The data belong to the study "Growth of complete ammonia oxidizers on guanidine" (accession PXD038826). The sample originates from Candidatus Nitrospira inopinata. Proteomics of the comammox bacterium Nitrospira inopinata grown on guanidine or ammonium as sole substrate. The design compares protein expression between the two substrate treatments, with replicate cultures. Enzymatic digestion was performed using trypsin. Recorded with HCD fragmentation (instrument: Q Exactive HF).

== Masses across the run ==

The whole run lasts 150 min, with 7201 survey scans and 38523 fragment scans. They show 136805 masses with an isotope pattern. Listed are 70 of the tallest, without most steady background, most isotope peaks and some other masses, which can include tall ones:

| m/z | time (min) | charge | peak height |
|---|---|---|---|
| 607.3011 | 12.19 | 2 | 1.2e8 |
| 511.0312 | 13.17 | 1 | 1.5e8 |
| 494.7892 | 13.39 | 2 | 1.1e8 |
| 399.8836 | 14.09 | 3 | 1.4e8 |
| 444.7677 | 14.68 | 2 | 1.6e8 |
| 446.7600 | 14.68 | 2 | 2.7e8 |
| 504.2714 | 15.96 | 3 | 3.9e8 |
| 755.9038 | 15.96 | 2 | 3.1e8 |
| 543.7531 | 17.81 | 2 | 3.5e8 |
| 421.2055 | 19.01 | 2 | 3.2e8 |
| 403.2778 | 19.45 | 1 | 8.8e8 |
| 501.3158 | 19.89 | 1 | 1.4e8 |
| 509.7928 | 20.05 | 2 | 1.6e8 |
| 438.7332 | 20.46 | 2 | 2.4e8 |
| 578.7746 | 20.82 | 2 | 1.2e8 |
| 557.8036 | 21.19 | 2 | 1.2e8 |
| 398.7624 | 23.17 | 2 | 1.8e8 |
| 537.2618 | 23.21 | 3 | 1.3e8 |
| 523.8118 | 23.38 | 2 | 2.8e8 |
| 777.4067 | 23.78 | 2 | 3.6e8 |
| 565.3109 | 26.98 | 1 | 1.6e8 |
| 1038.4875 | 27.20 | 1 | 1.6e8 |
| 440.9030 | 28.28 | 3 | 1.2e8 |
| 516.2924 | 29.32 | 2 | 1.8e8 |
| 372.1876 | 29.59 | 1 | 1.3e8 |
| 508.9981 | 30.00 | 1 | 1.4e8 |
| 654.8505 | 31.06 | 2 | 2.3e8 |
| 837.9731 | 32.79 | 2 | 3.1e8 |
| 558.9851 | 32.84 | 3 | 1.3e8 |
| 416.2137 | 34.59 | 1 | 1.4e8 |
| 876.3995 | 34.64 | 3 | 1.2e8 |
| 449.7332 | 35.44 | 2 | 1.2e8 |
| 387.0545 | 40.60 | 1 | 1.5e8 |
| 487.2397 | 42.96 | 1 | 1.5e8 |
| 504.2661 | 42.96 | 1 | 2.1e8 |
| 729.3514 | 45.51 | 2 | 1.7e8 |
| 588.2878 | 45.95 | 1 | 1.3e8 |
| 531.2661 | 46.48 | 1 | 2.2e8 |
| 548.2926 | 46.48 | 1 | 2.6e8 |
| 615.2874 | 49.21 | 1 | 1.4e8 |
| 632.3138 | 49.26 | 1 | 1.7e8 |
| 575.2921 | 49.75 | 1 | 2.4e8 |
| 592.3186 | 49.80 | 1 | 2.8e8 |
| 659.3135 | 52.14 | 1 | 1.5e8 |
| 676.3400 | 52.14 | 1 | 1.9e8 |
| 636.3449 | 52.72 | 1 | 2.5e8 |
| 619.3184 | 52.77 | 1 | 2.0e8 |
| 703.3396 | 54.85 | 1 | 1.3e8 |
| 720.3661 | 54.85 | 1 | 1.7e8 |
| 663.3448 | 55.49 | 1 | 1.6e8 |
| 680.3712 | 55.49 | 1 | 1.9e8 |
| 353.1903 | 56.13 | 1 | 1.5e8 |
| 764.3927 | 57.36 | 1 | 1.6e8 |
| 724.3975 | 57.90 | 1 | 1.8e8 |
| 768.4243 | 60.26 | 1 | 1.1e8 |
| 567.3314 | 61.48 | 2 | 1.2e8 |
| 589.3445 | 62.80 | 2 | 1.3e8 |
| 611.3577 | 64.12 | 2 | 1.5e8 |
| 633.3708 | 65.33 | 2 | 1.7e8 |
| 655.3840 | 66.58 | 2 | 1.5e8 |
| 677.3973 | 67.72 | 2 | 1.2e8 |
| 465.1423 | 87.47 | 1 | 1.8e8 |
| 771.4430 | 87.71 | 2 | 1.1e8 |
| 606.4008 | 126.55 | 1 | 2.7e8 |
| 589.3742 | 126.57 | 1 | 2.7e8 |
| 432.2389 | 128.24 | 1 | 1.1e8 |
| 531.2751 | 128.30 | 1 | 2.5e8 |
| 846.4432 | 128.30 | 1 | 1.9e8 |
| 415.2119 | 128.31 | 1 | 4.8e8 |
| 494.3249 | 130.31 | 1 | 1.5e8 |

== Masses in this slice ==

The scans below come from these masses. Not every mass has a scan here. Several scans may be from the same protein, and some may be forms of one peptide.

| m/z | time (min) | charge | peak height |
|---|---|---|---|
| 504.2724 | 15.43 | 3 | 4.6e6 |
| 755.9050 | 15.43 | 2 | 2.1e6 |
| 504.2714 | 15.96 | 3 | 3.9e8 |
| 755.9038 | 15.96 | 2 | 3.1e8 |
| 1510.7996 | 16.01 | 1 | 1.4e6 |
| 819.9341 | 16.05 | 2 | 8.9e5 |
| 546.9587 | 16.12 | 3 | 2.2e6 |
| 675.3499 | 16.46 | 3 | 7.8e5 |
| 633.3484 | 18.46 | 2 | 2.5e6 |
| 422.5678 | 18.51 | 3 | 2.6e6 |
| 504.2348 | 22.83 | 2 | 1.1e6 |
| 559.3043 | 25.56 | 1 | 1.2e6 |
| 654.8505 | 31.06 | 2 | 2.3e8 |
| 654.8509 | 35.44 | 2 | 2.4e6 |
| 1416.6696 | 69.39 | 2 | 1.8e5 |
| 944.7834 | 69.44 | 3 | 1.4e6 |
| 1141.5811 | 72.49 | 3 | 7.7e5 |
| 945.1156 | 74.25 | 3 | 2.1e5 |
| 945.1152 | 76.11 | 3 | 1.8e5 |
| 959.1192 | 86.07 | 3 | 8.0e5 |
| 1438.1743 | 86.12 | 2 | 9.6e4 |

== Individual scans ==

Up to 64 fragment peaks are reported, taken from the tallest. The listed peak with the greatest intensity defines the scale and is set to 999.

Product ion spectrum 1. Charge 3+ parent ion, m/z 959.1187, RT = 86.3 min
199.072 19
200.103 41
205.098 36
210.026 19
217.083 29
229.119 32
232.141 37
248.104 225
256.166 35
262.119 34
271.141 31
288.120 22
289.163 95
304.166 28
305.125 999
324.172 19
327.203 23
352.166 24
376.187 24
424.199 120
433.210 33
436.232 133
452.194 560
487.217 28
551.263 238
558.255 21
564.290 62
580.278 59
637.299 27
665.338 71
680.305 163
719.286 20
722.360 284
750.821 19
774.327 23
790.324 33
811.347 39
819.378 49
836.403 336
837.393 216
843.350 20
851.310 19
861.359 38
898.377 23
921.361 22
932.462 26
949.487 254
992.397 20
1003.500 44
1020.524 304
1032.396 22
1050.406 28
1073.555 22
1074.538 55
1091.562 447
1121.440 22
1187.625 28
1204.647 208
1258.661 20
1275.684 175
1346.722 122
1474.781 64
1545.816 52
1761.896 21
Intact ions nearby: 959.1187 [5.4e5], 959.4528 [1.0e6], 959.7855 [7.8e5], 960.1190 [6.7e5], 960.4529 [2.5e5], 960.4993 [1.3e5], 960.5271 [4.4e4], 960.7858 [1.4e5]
What each peak is: {"199.07": "int(SE-H2O)", "200.10": "int(AQ)", "205.10": "int(FG)", "217.08": "int(SE)", "229.12": "int(VE)", "232.14": "y2", "248.10": "b2", "256.17": "int(AAI)", "262.12": "int(FGG)", "271.14": "int(AQA)", "288.12": "int(SEA)", "289.16": "y3", "304.17": "int(GFV)", "305.13": "b3", "327.20": "int(AAIA)", "352.17": "int(FGF)", "376.19": "int(FVE)", "424.20": "a4", "433.21": "int(GFVE)", "436.23": "y4", "452.19": "b4", "551.26": "b5", "564.29": "y5", "665.34": "y6", "680.31": "b6", "722.36": "y7", "811.35": "b7", "819.38": "y8-NH3", "836.40": "y8", "898.38": "b8", "932.46": "y9-NH3", "949.49": "y9", "1003.50": "y10-NH3", "1020.52": "y10", "1073.56": "y11-H2O", "1074.54": "y11-NH3", "1091.56": "y11", "1187.63": "y12-NH3", "1204.65": "y12", "1258.66": "y13-NH3", "1275.68": "y13", "1346.72": "y14", "1474.78": "y15", "1545.82": "y16", "1761.90": "y18"}
Putative peptide: (+43.01)-GFGFVEMSSESEAQAAIAALNGTQFGGR [probable, 90%]
From: Putative RNA-binding protein RbpA (rbpA, A0A0S4KYE4, Candidatus Nitrospira)

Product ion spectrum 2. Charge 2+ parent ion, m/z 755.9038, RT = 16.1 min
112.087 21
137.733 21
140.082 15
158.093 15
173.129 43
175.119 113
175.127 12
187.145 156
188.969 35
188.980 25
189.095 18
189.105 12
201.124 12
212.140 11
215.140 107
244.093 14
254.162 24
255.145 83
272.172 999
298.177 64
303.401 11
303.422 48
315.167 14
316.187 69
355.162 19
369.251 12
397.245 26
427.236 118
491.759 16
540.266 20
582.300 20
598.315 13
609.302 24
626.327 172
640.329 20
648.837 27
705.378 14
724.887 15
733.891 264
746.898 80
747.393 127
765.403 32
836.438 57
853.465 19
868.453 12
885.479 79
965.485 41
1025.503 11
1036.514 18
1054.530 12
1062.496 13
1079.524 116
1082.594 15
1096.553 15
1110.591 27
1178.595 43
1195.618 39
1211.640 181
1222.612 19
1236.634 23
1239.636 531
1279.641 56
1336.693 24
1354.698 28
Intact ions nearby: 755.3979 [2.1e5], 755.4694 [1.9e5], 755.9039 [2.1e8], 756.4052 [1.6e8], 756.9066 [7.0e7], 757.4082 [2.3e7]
What each peak is: {"112.09": "imm(R-NH3)", "158.09": "y1-NH3", "173.13": "int(TV-CO)", "175.12": "y1", "187.15": "a2", "201.12": "int(TV)", "215.14": "b2", "244.09": "int(NE)", "254.16": "y2-H2O", "255.15": "y2-NH3", "272.17": "y2", "298.18": "b3-H2O", "315.17": "int(TVN)", "316.19": "b3", "355.16": "int(PQE)", "397.25": "b4-H2O", "427.24": "y7++", "491.76": "y8++", "540.27": "y9-NH3++", "598.32": "y10++", "609.30": "y5-NH3", "626.33": "y5", "640.33": "b6-H2O", "648.84": "y11++", "705.38": "y12++", "746.90": "p-H2O++", "747.39": "p-NH3++", "765.40": "y6-NH3", "836.44": "y7-NH3", "853.47": "y7", "868.45": "b8-NH3", "885.48": "b8", "965.49": "y8-NH3", "1079.52": "y9-NH3", "1082.59": "a10", "1096.55": "y9", "1110.59": "b10", "1178.60": "y10-NH3", "1195.62": "y10", "1211.64": "a11", "1222.61": "b11-NH3", "1239.64": "b11", "1279.64": "y11-NH3", "1336.69": "b12"}
Putative peptide: TLTVNEARPQEPR [confident, 99%]
From: Putative RNA-binding protein RbpA (rbpA, A0A0S4KYE4, Candidatus Nitrospira)

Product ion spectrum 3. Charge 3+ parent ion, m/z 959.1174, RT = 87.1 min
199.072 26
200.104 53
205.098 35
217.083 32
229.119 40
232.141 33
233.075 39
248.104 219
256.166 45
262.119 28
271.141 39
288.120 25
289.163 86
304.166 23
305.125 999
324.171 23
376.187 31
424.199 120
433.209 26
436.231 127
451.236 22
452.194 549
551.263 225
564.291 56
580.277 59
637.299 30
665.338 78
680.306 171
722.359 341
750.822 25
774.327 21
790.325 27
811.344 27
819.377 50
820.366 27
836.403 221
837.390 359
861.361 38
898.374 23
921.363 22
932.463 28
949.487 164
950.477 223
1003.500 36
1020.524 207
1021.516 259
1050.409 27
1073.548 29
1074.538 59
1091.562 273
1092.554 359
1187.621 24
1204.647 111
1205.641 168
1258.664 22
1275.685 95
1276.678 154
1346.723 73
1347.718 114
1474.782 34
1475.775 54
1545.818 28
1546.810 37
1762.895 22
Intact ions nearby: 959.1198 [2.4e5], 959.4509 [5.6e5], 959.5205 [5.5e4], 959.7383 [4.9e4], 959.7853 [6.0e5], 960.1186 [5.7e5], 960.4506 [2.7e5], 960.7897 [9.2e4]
The same precursor as scan 1. The peaks in common include that scan's y9, y10, y11, y12, y13, y14, y15 and y16.
What each peak is: {"199.07": "int(SE-H2O)", "200.10": "int(AQ)", "205.10": "int(FG)", "217.08": "int(SE)", "229.12": "int(VE)", "232.14": "y2", "248.10": "b2", "256.17": "int(AAI)", "262.12": "int(FGG)", "271.14": "int(AQA)", "288.12": "int(SEA)", "289.16": "y3", "304.17": "int(GFV)", "305.13": "b3", "324.17": "y6-H2O++", "376.19": "int(FVE)", "424.20": "a4", "433.21": "int(GFVE)", "436.23": "y4", "451.24": "int(FGFV)", "452.19": "b4", "551.26": "b5", "564.29": "y5", "665.34": "y6", "680.31": "b6", "722.36": "y7", "811.34": "b7", "819.38": "y8-NH3", "836.40": "y8", "898.37": "b8", "932.46": "y9-NH3", "949.49": "y9", "1003.50": "y10-NH3", "1020.52": "y10", "1073.55": "y11-H2O", "1074.54": "y11-NH3", "1091.56": "y11", "1187.62": "y12-NH3", "1204.65": "y12", "1258.66": "y13-NH3", "1275.69": "y13", "1346.72": "y14", "1347.72": "y14 iso1", "1474.78": "y15", "1475.78": "y15 iso1", "1545.82": "y16", "1546.81": "y16 iso1"}
Putative peptide: (+43.01)-GFGFVEMSSESEAQAAIAALNGTQFGGR [probable, 90%]
From: Putative RNA-binding protein RbpA (rbpA, A0A0S4KYE4, Candidatus Nitrospira)

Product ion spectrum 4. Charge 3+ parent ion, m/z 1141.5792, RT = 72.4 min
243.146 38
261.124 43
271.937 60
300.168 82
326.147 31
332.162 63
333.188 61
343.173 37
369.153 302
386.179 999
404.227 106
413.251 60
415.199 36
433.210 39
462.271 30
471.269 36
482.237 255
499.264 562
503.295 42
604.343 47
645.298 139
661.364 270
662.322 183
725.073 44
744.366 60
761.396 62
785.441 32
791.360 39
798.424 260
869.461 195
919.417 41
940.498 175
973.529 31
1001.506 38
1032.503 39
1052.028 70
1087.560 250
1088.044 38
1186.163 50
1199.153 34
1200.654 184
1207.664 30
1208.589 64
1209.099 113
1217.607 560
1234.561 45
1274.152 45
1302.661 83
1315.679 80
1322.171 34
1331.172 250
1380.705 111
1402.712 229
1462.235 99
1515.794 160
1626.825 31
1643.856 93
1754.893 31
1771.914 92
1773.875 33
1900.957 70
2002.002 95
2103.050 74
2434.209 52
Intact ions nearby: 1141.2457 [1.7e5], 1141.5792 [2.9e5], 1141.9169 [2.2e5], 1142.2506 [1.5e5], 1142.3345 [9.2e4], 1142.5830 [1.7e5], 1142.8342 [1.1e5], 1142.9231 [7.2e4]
What each peak is: no assignments
Putative peptide: unknown

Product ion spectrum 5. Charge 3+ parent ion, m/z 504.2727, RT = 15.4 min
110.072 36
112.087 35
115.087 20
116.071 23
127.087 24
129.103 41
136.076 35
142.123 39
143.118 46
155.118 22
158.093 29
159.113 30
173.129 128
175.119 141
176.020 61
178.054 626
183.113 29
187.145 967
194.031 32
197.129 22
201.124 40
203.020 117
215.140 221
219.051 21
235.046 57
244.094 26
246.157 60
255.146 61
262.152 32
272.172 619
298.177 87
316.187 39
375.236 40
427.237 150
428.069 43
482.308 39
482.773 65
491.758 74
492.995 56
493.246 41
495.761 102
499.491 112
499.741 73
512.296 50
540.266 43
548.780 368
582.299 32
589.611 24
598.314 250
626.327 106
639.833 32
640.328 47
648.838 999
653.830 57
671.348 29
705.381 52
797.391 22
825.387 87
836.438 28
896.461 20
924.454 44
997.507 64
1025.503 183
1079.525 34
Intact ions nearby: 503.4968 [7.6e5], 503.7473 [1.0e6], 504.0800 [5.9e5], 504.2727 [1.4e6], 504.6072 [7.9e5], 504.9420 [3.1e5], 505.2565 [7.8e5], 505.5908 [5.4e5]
Same neutral mass as scan 2, at another charge. The peaks in common include scan 2's y1, y2, y5, y7++, y8++, y10++, y11++ and y12++.
What each peak is: {"112.09": "imm(R-NH3)", "158.09": "y1-NH3", "173.13": "int(TV-CO)", "175.12": "y1", "183.11": "int(TV-H2O)", "187.15": "a2", "197.13": "b2-H2O", "201.12": "int(TV)", "215.14": "b2", "244.09": "int(NE)", "255.15": "y2-NH3", "272.17": "y2", "298.18": "b3-H2O", "316.19": "b3", "427.24": "y7++", "491.76": "y8++", "540.27": "y9-NH3++", "548.78": "y9++", "598.31": "y10++", "626.33": "y5", "639.83": "y11-H2O++", "640.33": "b6-H2O", "648.84": "y11++", "705.38": "y12++", "836.44": "y7-NH3", "1079.53": "y9-NH3"}
Putative peptide: TLTVNEARPQEPR [confident, 99%]
From: Putative RNA-binding protein RbpA (rbpA, A0A0S4KYE4, Candidatus Nitrospira)

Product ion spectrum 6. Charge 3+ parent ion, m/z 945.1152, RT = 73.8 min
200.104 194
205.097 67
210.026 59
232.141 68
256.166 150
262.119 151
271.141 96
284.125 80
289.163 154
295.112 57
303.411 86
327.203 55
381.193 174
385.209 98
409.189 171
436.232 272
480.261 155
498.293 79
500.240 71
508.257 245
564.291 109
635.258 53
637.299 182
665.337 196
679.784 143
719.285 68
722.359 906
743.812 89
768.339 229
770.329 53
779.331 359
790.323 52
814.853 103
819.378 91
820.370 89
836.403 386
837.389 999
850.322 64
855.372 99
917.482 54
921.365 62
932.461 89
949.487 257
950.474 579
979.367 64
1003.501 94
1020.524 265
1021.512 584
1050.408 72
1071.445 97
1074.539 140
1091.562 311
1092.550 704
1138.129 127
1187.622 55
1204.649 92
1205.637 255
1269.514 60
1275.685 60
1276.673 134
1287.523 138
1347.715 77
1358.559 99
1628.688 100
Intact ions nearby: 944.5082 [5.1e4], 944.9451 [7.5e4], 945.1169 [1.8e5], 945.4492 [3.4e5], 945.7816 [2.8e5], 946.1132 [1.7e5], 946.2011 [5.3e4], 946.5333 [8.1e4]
Against scan 3, the neutral mass is about 42.01 Da lighter. The peaks in common include scan 3's y2, y3, y4, y5, y6 and y7.
What each peak is: {"200.10": "int(AQ)", "205.10": "b2", "232.14": "y2", "256.17": "int(AAI)", "262.12": "b3", "271.14": "int(AQA)", "289.16": "y3", "327.20": "int(AAIA)", "381.19": "a4", "409.19": "b4", "436.23": "y4", "480.26": "a5", "508.26": "b5", "564.29": "y5", "637.30": "b6", "665.34": "y6", "722.36": "y7", "768.34": "b7", "819.38": "y8-H2O", "820.37": "y8-NH3", "837.39": "y8", "855.37": "b8", "932.46": "y9-H2O", "950.47": "y9", "1003.50": "y10-H2O", "1021.51": "y10", "1071.45": "b10", "1074.54": "y11-H2O", "1092.55": "y11", "1187.62": "y12-H2O", "1205.64": "y12", "1269.51": "b12-H2O", "1276.67": "y13", "1287.52": "b12", "1347.72": "y14", "1358.56": "b13", "1628.69": "b16"}
Putative peptide: GFGFVEMSSESEAQAAIAALN(+0.98)GTQFGGR [probable, 90%]; else GFGFVEMSSESEAQAAIAALNGTQFGGR with an M+1 precursor [unlikely, 5%]
Deamidation and a 13C precursor both add about 1 Da.
From: Putative RNA-binding protein RbpA (rbpA, A0A0S4KYE4, Candidatus Nitrospira)

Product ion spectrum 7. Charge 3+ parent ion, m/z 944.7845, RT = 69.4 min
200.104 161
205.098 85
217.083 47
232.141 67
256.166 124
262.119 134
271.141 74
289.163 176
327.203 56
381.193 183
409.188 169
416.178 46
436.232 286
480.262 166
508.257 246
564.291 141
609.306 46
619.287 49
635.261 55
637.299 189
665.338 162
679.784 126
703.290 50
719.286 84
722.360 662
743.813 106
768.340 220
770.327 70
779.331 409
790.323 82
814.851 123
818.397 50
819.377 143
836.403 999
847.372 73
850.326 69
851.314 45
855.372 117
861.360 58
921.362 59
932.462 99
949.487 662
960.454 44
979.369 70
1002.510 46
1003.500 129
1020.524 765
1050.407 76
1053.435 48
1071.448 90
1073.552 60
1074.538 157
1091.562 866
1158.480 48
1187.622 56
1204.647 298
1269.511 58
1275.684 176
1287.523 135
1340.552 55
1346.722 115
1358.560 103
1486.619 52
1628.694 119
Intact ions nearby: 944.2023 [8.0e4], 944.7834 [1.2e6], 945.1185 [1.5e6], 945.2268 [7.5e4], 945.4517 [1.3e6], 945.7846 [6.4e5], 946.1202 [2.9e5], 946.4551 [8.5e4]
Against scan 6, the neutral mass is about 0.99 Da lighter. The peaks in common include scan 6's b13, b16, y2, y3, y4, y5, y6 and y7. Shifted by that mass: scan 6's y8 to 836.40, y9 to 949.49, y10 to 1020.52, y11 to 1091.56, y12 to 1204.65.
What each peak is: {"200.10": "int(AQ)", "205.10": "b2", "217.08": "int(SE)", "232.14": "y2", "256.17": "int(AAI)", "262.12": "b3", "271.14": "int(AQA)", "289.16": "y3", "327.20": "int(AAIA)", "381.19": "a4", "409.19": "b4", "416.18": "int(SEAQ)", "436.23": "y4", "480.26": "a5", "508.26": "b5", "564.29": "y5", "609.31": "a6", "619.29": "b6-H2O", "637.30": "b6", "665.34": "y6", "722.36": "y7", "768.34": "b7", "818.40": "y8-H2O", "819.38": "y8-NH3", "836.40": "y8", "855.37": "b8", "932.46": "y9-NH3", "949.49": "y9", "1002.51": "y10-H2O", "1003.50": "y10-NH3", "1020.52": "y10", "1053.44": "b10-H2O", "1071.45": "b10", "1073.55": "y11-H2O", "1074.54": "y11-NH3", "1091.56": "y11", "1158.48": "b11", "1187.62": "y12-NH3", "1204.65": "y12", "1269.51": "b12-H2O", "1275.68": "y13", "1287.52": "b12", "1340.55": "b13-H2O", "1346.72": "y14", "1358.56": "b13", "1486.62": "b14", "1628.69": "b16"}
Putative peptide: GFGFVEMSSESEAQAAIAALNGTQFGGR [confident, 99%]
From: Putative RNA-binding protein RbpA (rbpA, A0A0S4KYE4, Candidatus Nitrospira)

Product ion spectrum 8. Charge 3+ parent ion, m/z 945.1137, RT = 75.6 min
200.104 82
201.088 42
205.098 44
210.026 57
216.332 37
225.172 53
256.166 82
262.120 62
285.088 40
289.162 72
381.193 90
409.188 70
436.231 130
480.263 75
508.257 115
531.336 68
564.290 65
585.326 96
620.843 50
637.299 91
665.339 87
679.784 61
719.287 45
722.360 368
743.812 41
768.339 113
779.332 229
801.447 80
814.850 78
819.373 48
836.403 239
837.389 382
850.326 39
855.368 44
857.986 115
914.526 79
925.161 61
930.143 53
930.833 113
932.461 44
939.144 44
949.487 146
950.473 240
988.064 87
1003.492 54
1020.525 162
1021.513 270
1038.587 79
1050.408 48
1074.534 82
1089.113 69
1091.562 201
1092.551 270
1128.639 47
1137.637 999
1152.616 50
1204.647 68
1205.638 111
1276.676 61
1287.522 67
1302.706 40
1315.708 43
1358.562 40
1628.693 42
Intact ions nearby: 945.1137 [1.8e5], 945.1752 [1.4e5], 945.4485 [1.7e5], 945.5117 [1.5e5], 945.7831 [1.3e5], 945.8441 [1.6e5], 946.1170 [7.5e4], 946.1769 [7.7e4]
Same precursor as scan 6, but 2 min later. The peaks in common include that scan's y6, y7, y8, y9, y10, y11, y12 and y13.
What each peak is: {"200.10": "int(AQ)", "201.09": "int(EA)", "205.10": "b2", "256.17": "int(AAI)", "262.12": "b3", "289.16": "y3", "381.19": "a4", "409.19": "b4", "436.23": "y4", "480.26": "a5", "508.26": "b5", "564.29": "y5", "637.30": "b6", "665.34": "y6", "722.36": "y7", "768.34": "b7", "819.37": "y8-H2O", "837.39": "y8", "855.37": "b8", "932.46": "y9-H2O", "950.47": "y9", "1003.49": "y10-H2O", "1021.51": "y10", "1074.53": "y11-H2O", "1092.55": "y11", "1205.64": "y12", "1276.68": "y13", "1287.52": "b12", "1358.56": "b13", "1628.69": "b16"}
Putative peptide: GFGFVEMSSESEAQAAIAALN(+0.98)GTQFGGR [possible, 60%]; else GFGFVEMSSESEAQAAIAALNGTQFGGR with an M+1 precursor [unlikely, 10%]
Deamidation and a 13C precursor both add about 1 Da.
From: Putative RNA-binding protein RbpA (rbpA, A0A0S4KYE4, Candidatus Nitrospira), if the peptide is right

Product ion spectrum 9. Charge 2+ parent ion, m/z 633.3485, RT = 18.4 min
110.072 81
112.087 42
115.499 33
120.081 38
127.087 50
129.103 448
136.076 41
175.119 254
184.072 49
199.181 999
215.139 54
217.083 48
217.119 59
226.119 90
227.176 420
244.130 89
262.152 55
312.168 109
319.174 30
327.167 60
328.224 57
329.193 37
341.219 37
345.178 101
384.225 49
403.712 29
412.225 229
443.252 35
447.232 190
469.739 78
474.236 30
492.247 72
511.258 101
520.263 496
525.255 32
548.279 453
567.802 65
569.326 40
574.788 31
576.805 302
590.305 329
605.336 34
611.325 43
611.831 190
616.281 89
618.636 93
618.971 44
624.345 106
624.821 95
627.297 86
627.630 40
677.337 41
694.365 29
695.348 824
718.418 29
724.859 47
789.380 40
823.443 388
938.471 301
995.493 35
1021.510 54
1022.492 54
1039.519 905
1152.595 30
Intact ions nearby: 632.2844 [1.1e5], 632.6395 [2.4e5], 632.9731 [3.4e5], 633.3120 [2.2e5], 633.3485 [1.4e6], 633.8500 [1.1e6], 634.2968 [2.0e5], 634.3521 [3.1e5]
What each peak is: {"112.09": "imm(R-NH3)", "120.08": "imm(F)", "175.12": "y1", "199.18": "a2", "215.14": "int(IT)", "217.08": "int(TD)", "227.18": "b2", "244.13": "int(DK)", "262.15": "y2", "327.17": "int(TDK-H2O)", "328.22": "b3", "345.18": "int(TDK)", "403.71": "y7-NH3++", "412.23": "y7++", "443.25": "b4", "447.23": "y4", "469.74": "y8++", "492.25": "int(TDKF)", "511.26": "y9-H2O++", "520.26": "y9++", "548.28": "y5", "567.80": "y10-H2O++", "576.81": "y10++", "624.35": "p-H2O++", "677.34": "y6-H2O", "695.35": "y6", "718.42": "b6", "823.44": "y7", "938.47": "y8", "1021.51": "y9-H2O", "1022.49": "y9-NH3", "1039.52": "y9", "1152.60": "y10"}
Putative peptide: IITDKFTGQSR [confident, 99%]
From: Putative RNA-binding protein RbpA (rbpA, A0A0S4KYE4, Candidatus Nitrospira)

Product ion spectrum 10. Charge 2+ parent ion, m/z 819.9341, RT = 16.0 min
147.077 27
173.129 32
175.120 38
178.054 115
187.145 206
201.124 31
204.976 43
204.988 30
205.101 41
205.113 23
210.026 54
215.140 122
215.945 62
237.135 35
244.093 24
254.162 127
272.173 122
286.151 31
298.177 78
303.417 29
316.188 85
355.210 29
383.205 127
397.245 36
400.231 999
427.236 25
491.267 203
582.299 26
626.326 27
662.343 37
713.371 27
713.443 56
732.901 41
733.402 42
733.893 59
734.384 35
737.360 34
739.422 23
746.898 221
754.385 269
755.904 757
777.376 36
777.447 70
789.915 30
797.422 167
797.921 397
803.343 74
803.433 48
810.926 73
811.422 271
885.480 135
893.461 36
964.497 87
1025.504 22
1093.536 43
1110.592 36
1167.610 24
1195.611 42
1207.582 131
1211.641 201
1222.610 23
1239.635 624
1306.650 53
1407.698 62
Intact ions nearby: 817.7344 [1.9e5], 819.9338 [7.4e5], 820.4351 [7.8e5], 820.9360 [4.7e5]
Against scan 5, this peptide measures about 128.06 Da heavier. Shared peaks include scan 5's b2 and b3. Shifted by that mass, divided by the ion's charge: that scan's y2 to 400.23 (y3 here), y5 to 754.39 (y6 here), y7++ to 491.27 (y8++ here), y10++ to 662.34 (y11++ here).
What each peak is: {"147.08": "y1", "173.13": "int(TV-CO)", "187.15": "a2", "201.12": "int(TV)", "215.14": "b2", "244.09": "int(NE)", "254.16": "int(RP)", "286.15": "y2-NH3", "298.18": "b3-H2O", "316.19": "b3", "383.21": "y3-NH3", "397.25": "b4-H2O", "400.23": "y3", "491.27": "y8++", "662.34": "y11++", "737.36": "y6-NH3", "746.90": "b13++", "754.39": "y6", "810.93": "p-H2O++", "811.42": "p-NH3++", "885.48": "b8", "893.46": "y7-NH3", "964.50": "y8-NH3", "1093.54": "y9-NH3", "1110.59": "b10", "1207.58": "y10-NH3", "1211.64": "a11", "1222.61": "b11-NH3", "1239.64": "b11", "1306.65": "y11-NH3", "1407.70": "y12-NH3"}
Putative peptide: TLTVNEARPQEPRQ [confident, 99%]
From: Putative RNA-binding protein RbpA (rbpA, A0A0S4KYE4, Candidatus Nitrospira)

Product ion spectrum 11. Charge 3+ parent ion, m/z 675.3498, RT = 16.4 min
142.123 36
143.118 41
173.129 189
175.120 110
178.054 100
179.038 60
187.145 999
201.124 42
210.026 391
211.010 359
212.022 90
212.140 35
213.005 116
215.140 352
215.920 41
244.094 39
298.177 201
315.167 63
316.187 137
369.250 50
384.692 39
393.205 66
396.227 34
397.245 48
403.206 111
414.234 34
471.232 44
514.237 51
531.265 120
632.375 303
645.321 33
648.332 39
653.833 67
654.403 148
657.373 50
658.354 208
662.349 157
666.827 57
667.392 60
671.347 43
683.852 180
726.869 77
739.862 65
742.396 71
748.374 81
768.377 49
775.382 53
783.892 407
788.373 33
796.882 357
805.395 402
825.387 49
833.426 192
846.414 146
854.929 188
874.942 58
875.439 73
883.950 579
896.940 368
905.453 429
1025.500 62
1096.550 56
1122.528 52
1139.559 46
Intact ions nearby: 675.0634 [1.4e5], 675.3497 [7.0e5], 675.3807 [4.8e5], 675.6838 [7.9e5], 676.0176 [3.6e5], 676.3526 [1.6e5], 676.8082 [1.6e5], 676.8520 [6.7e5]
What each peak is: {"173.13": "int(TV-CO)", "175.12": "y1", "187.15": "a2", "201.12": "int(TV)", "215.14": "b2", "244.09": "int(NE)", "298.18": "b3-H2O", "315.17": "int(TVN)", "316.19": "b3", "384.69": "y8-NH3++", "393.21": "y8++", "397.25": "b4-H2O", "403.21": "y5", "471.23": "int(NEAR)", "514.24": "y6-NH3", "531.27": "y6", "648.33": "y12++", "683.85": "y13++", "739.86": "y14-NH3++", "748.37": "y14++", "768.38": "y8-NH3", "796.88": "y15-NH3++", "805.40": "y15++", "846.41": "y16-NH3++", "854.93": "y16++", "905.45": "y17++", "1122.53": "y11-NH3", "1139.56": "y11"}
Putative peptide: TLTVNEARPQEPR(+0.98)QGGGGR [possible, 45%]; else TLTVNEARPQEPRQ(+0.98)GGGGR [unlikely, 30%]
Too few site-determining ions to place the modification firmly.
From: Putative RNA-binding protein RbpA (rbpA, A0A0S4KYE4, Candidatus Nitrospira), if the peptide is right

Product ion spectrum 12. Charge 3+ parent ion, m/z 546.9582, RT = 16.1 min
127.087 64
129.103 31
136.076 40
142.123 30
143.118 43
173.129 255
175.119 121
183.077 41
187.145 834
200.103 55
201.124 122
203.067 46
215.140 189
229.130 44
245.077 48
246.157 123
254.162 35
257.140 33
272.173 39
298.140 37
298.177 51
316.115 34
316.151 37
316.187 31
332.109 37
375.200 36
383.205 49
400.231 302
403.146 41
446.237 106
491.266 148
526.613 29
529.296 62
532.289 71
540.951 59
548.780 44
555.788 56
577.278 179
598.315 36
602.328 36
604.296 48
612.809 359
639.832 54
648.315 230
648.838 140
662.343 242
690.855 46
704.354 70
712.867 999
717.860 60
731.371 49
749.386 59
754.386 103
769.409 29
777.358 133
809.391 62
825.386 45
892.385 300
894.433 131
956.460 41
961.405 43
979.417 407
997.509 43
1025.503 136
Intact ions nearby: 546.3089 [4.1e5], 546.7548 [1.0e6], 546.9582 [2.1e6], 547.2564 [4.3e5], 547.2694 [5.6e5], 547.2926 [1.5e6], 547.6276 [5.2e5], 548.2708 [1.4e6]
The same neutral mass as scan 10, at another charge and at about the same time. Recurring here: that scan's b2, b3, y3, y6, y8++ and y11++.
What each peak is: {"173.13": "int(TV-CO)", "187.15": "a2", "201.12": "int(TV)", "215.14": "b2", "254.16": "int(RP)", "298.18": "b3-H2O", "316.19": "b3", "383.21": "y3-NH3", "400.23": "y3", "491.27": "y8++", "529.30": "b5", "540.95": "p-H2O+++", "604.30": "y10-NH3++", "612.81": "y10++", "662.34": "y11++", "704.35": "y12-NH3++", "712.87": "y12++", "754.39": "y6", "769.41": "y13++"}
Putative peptide: TLTVNEARPQEPRQ [confident, 99%]
From: Putative RNA-binding protein RbpA (rbpA, A0A0S4KYE4, Candidatus Nitrospira)

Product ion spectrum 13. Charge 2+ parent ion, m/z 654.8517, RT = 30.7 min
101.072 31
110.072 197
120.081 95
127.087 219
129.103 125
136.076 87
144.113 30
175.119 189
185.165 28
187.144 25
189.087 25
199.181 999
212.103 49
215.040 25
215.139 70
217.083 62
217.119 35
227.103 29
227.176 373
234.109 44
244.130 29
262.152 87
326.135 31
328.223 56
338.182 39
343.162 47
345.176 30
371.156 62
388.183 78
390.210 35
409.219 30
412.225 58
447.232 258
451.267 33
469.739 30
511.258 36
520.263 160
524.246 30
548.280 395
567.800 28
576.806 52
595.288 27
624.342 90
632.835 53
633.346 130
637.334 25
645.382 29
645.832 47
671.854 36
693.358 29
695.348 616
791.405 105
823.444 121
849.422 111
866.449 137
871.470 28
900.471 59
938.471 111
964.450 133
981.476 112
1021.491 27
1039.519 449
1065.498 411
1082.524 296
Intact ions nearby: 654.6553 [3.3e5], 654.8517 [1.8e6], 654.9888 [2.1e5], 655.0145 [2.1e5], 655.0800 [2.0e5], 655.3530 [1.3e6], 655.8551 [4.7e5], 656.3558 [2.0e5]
What each peak is: no assignments
Putative peptide: no peptide assigned

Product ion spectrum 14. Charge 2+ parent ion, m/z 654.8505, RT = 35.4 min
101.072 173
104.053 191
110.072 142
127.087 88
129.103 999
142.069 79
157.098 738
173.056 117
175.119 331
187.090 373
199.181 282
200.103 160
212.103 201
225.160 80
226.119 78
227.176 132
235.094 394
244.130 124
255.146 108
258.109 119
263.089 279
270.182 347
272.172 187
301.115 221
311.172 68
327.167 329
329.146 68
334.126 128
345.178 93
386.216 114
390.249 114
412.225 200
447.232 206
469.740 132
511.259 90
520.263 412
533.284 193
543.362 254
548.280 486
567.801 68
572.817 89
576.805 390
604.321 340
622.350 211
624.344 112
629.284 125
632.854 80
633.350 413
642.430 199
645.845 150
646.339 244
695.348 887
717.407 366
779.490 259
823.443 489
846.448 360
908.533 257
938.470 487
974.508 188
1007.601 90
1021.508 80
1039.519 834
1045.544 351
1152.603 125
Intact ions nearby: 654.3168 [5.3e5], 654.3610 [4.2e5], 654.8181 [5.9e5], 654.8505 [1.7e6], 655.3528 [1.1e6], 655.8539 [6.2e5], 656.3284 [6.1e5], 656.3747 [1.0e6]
Against scan 9, the neutral mass is about 43.00 Da heavier. Recurring here: that scan's y7, y7++, y8, y8++, y9, y9++, y10 and y10++. Shifted by that mass: scan 9's b2 to 270.18.
What each peak is: {"101.07": "imm(Q)", "129.10": "a1", "157.10": "b1", "175.12": "y1", "244.13": "int(DK)", "270.18": "b2", "327.17": "int(TDK-H2O)", "345.18": "int(TDK)", "412.23": "y7++", "447.23": "y4", "469.74": "y8++", "511.26": "y9-H2O++", "520.26": "y9++", "548.28": "y5", "576.81": "y10++", "645.85": "p-H2O++", "646.34": "p-NH3++", "695.35": "y6", "823.44": "y7", "938.47": "y8", "1021.51": "y9-H2O", "1039.52": "y9", "1152.60": "y10"}
Putative peptide: (+43.01)-IITDKFTGQSR [probable, 85%]
From: Putative RNA-binding protein RbpA (rbpA, A0A0S4KYE4, Candidatus Nitrospira)

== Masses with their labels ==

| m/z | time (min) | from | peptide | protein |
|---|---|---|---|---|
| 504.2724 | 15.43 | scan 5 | TLTVNEARPQEPR | rbpA |
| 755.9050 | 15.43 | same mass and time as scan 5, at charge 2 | TLTVNEARPQEPR | rbpA |
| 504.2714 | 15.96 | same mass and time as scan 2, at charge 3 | TLTVNEARPQEPR | rbpA |
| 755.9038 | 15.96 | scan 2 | TLTVNEARPQEPR | rbpA |
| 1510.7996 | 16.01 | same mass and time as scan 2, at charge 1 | TLTVNEARPQEPR | rbpA |
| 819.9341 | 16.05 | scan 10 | TLTVNEARPQEPRQ | rbpA |
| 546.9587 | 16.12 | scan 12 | TLTVNEARPQEPRQ | rbpA |
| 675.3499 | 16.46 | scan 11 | TLTVNEARPQEPR(+0.98)QGGGGR (only a guess) | rbpA, if the peptide is right |
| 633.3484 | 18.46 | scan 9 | IITDKFTGQSR | rbpA |
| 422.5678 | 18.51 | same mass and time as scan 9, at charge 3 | IITDKFTGQSR | rbpA |
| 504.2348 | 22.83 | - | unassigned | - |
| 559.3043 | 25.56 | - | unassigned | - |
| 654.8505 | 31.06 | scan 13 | unassigned | - |
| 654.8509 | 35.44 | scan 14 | (+43.01)-IITDKFTGQSR | rbpA |
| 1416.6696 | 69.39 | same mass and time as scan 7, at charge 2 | GFGFVEMSSESEAQAAIAALNGTQFGGR | rbpA |
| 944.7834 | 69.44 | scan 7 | GFGFVEMSSESEAQAAIAALNGTQFGGR | rbpA |
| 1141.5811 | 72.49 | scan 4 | unassigned | - |
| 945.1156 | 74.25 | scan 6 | GFGFVEMSSESEAQAAIAALN(+0.98)GTQFGGR | rbpA |
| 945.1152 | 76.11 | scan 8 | GFGFVEMSSESEAQAAIAALN(+0.98)GTQFGGR (uncertain) | rbpA, if the peptide is right |
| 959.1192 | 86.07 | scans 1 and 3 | (+43.01)-GFGFVEMSSESEAQAAIAALNGTQFGGR | rbpA |
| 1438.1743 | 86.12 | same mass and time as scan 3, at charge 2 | (+43.01)-GFGFVEMSSESEAQAAIAALNGTQFGGR | rbpA |

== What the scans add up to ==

- Scans 1, 2, 3, 5, 6, 7, 9, 10, 12 and 14: 4 peptides of Putative RNA-binding protein RbpA (rbpA, A0A0S4KYE4, Candidatus Nitrospira). These scans cover residues 34-86 of its 100 residues. Scans 8 and 11 may belong here too.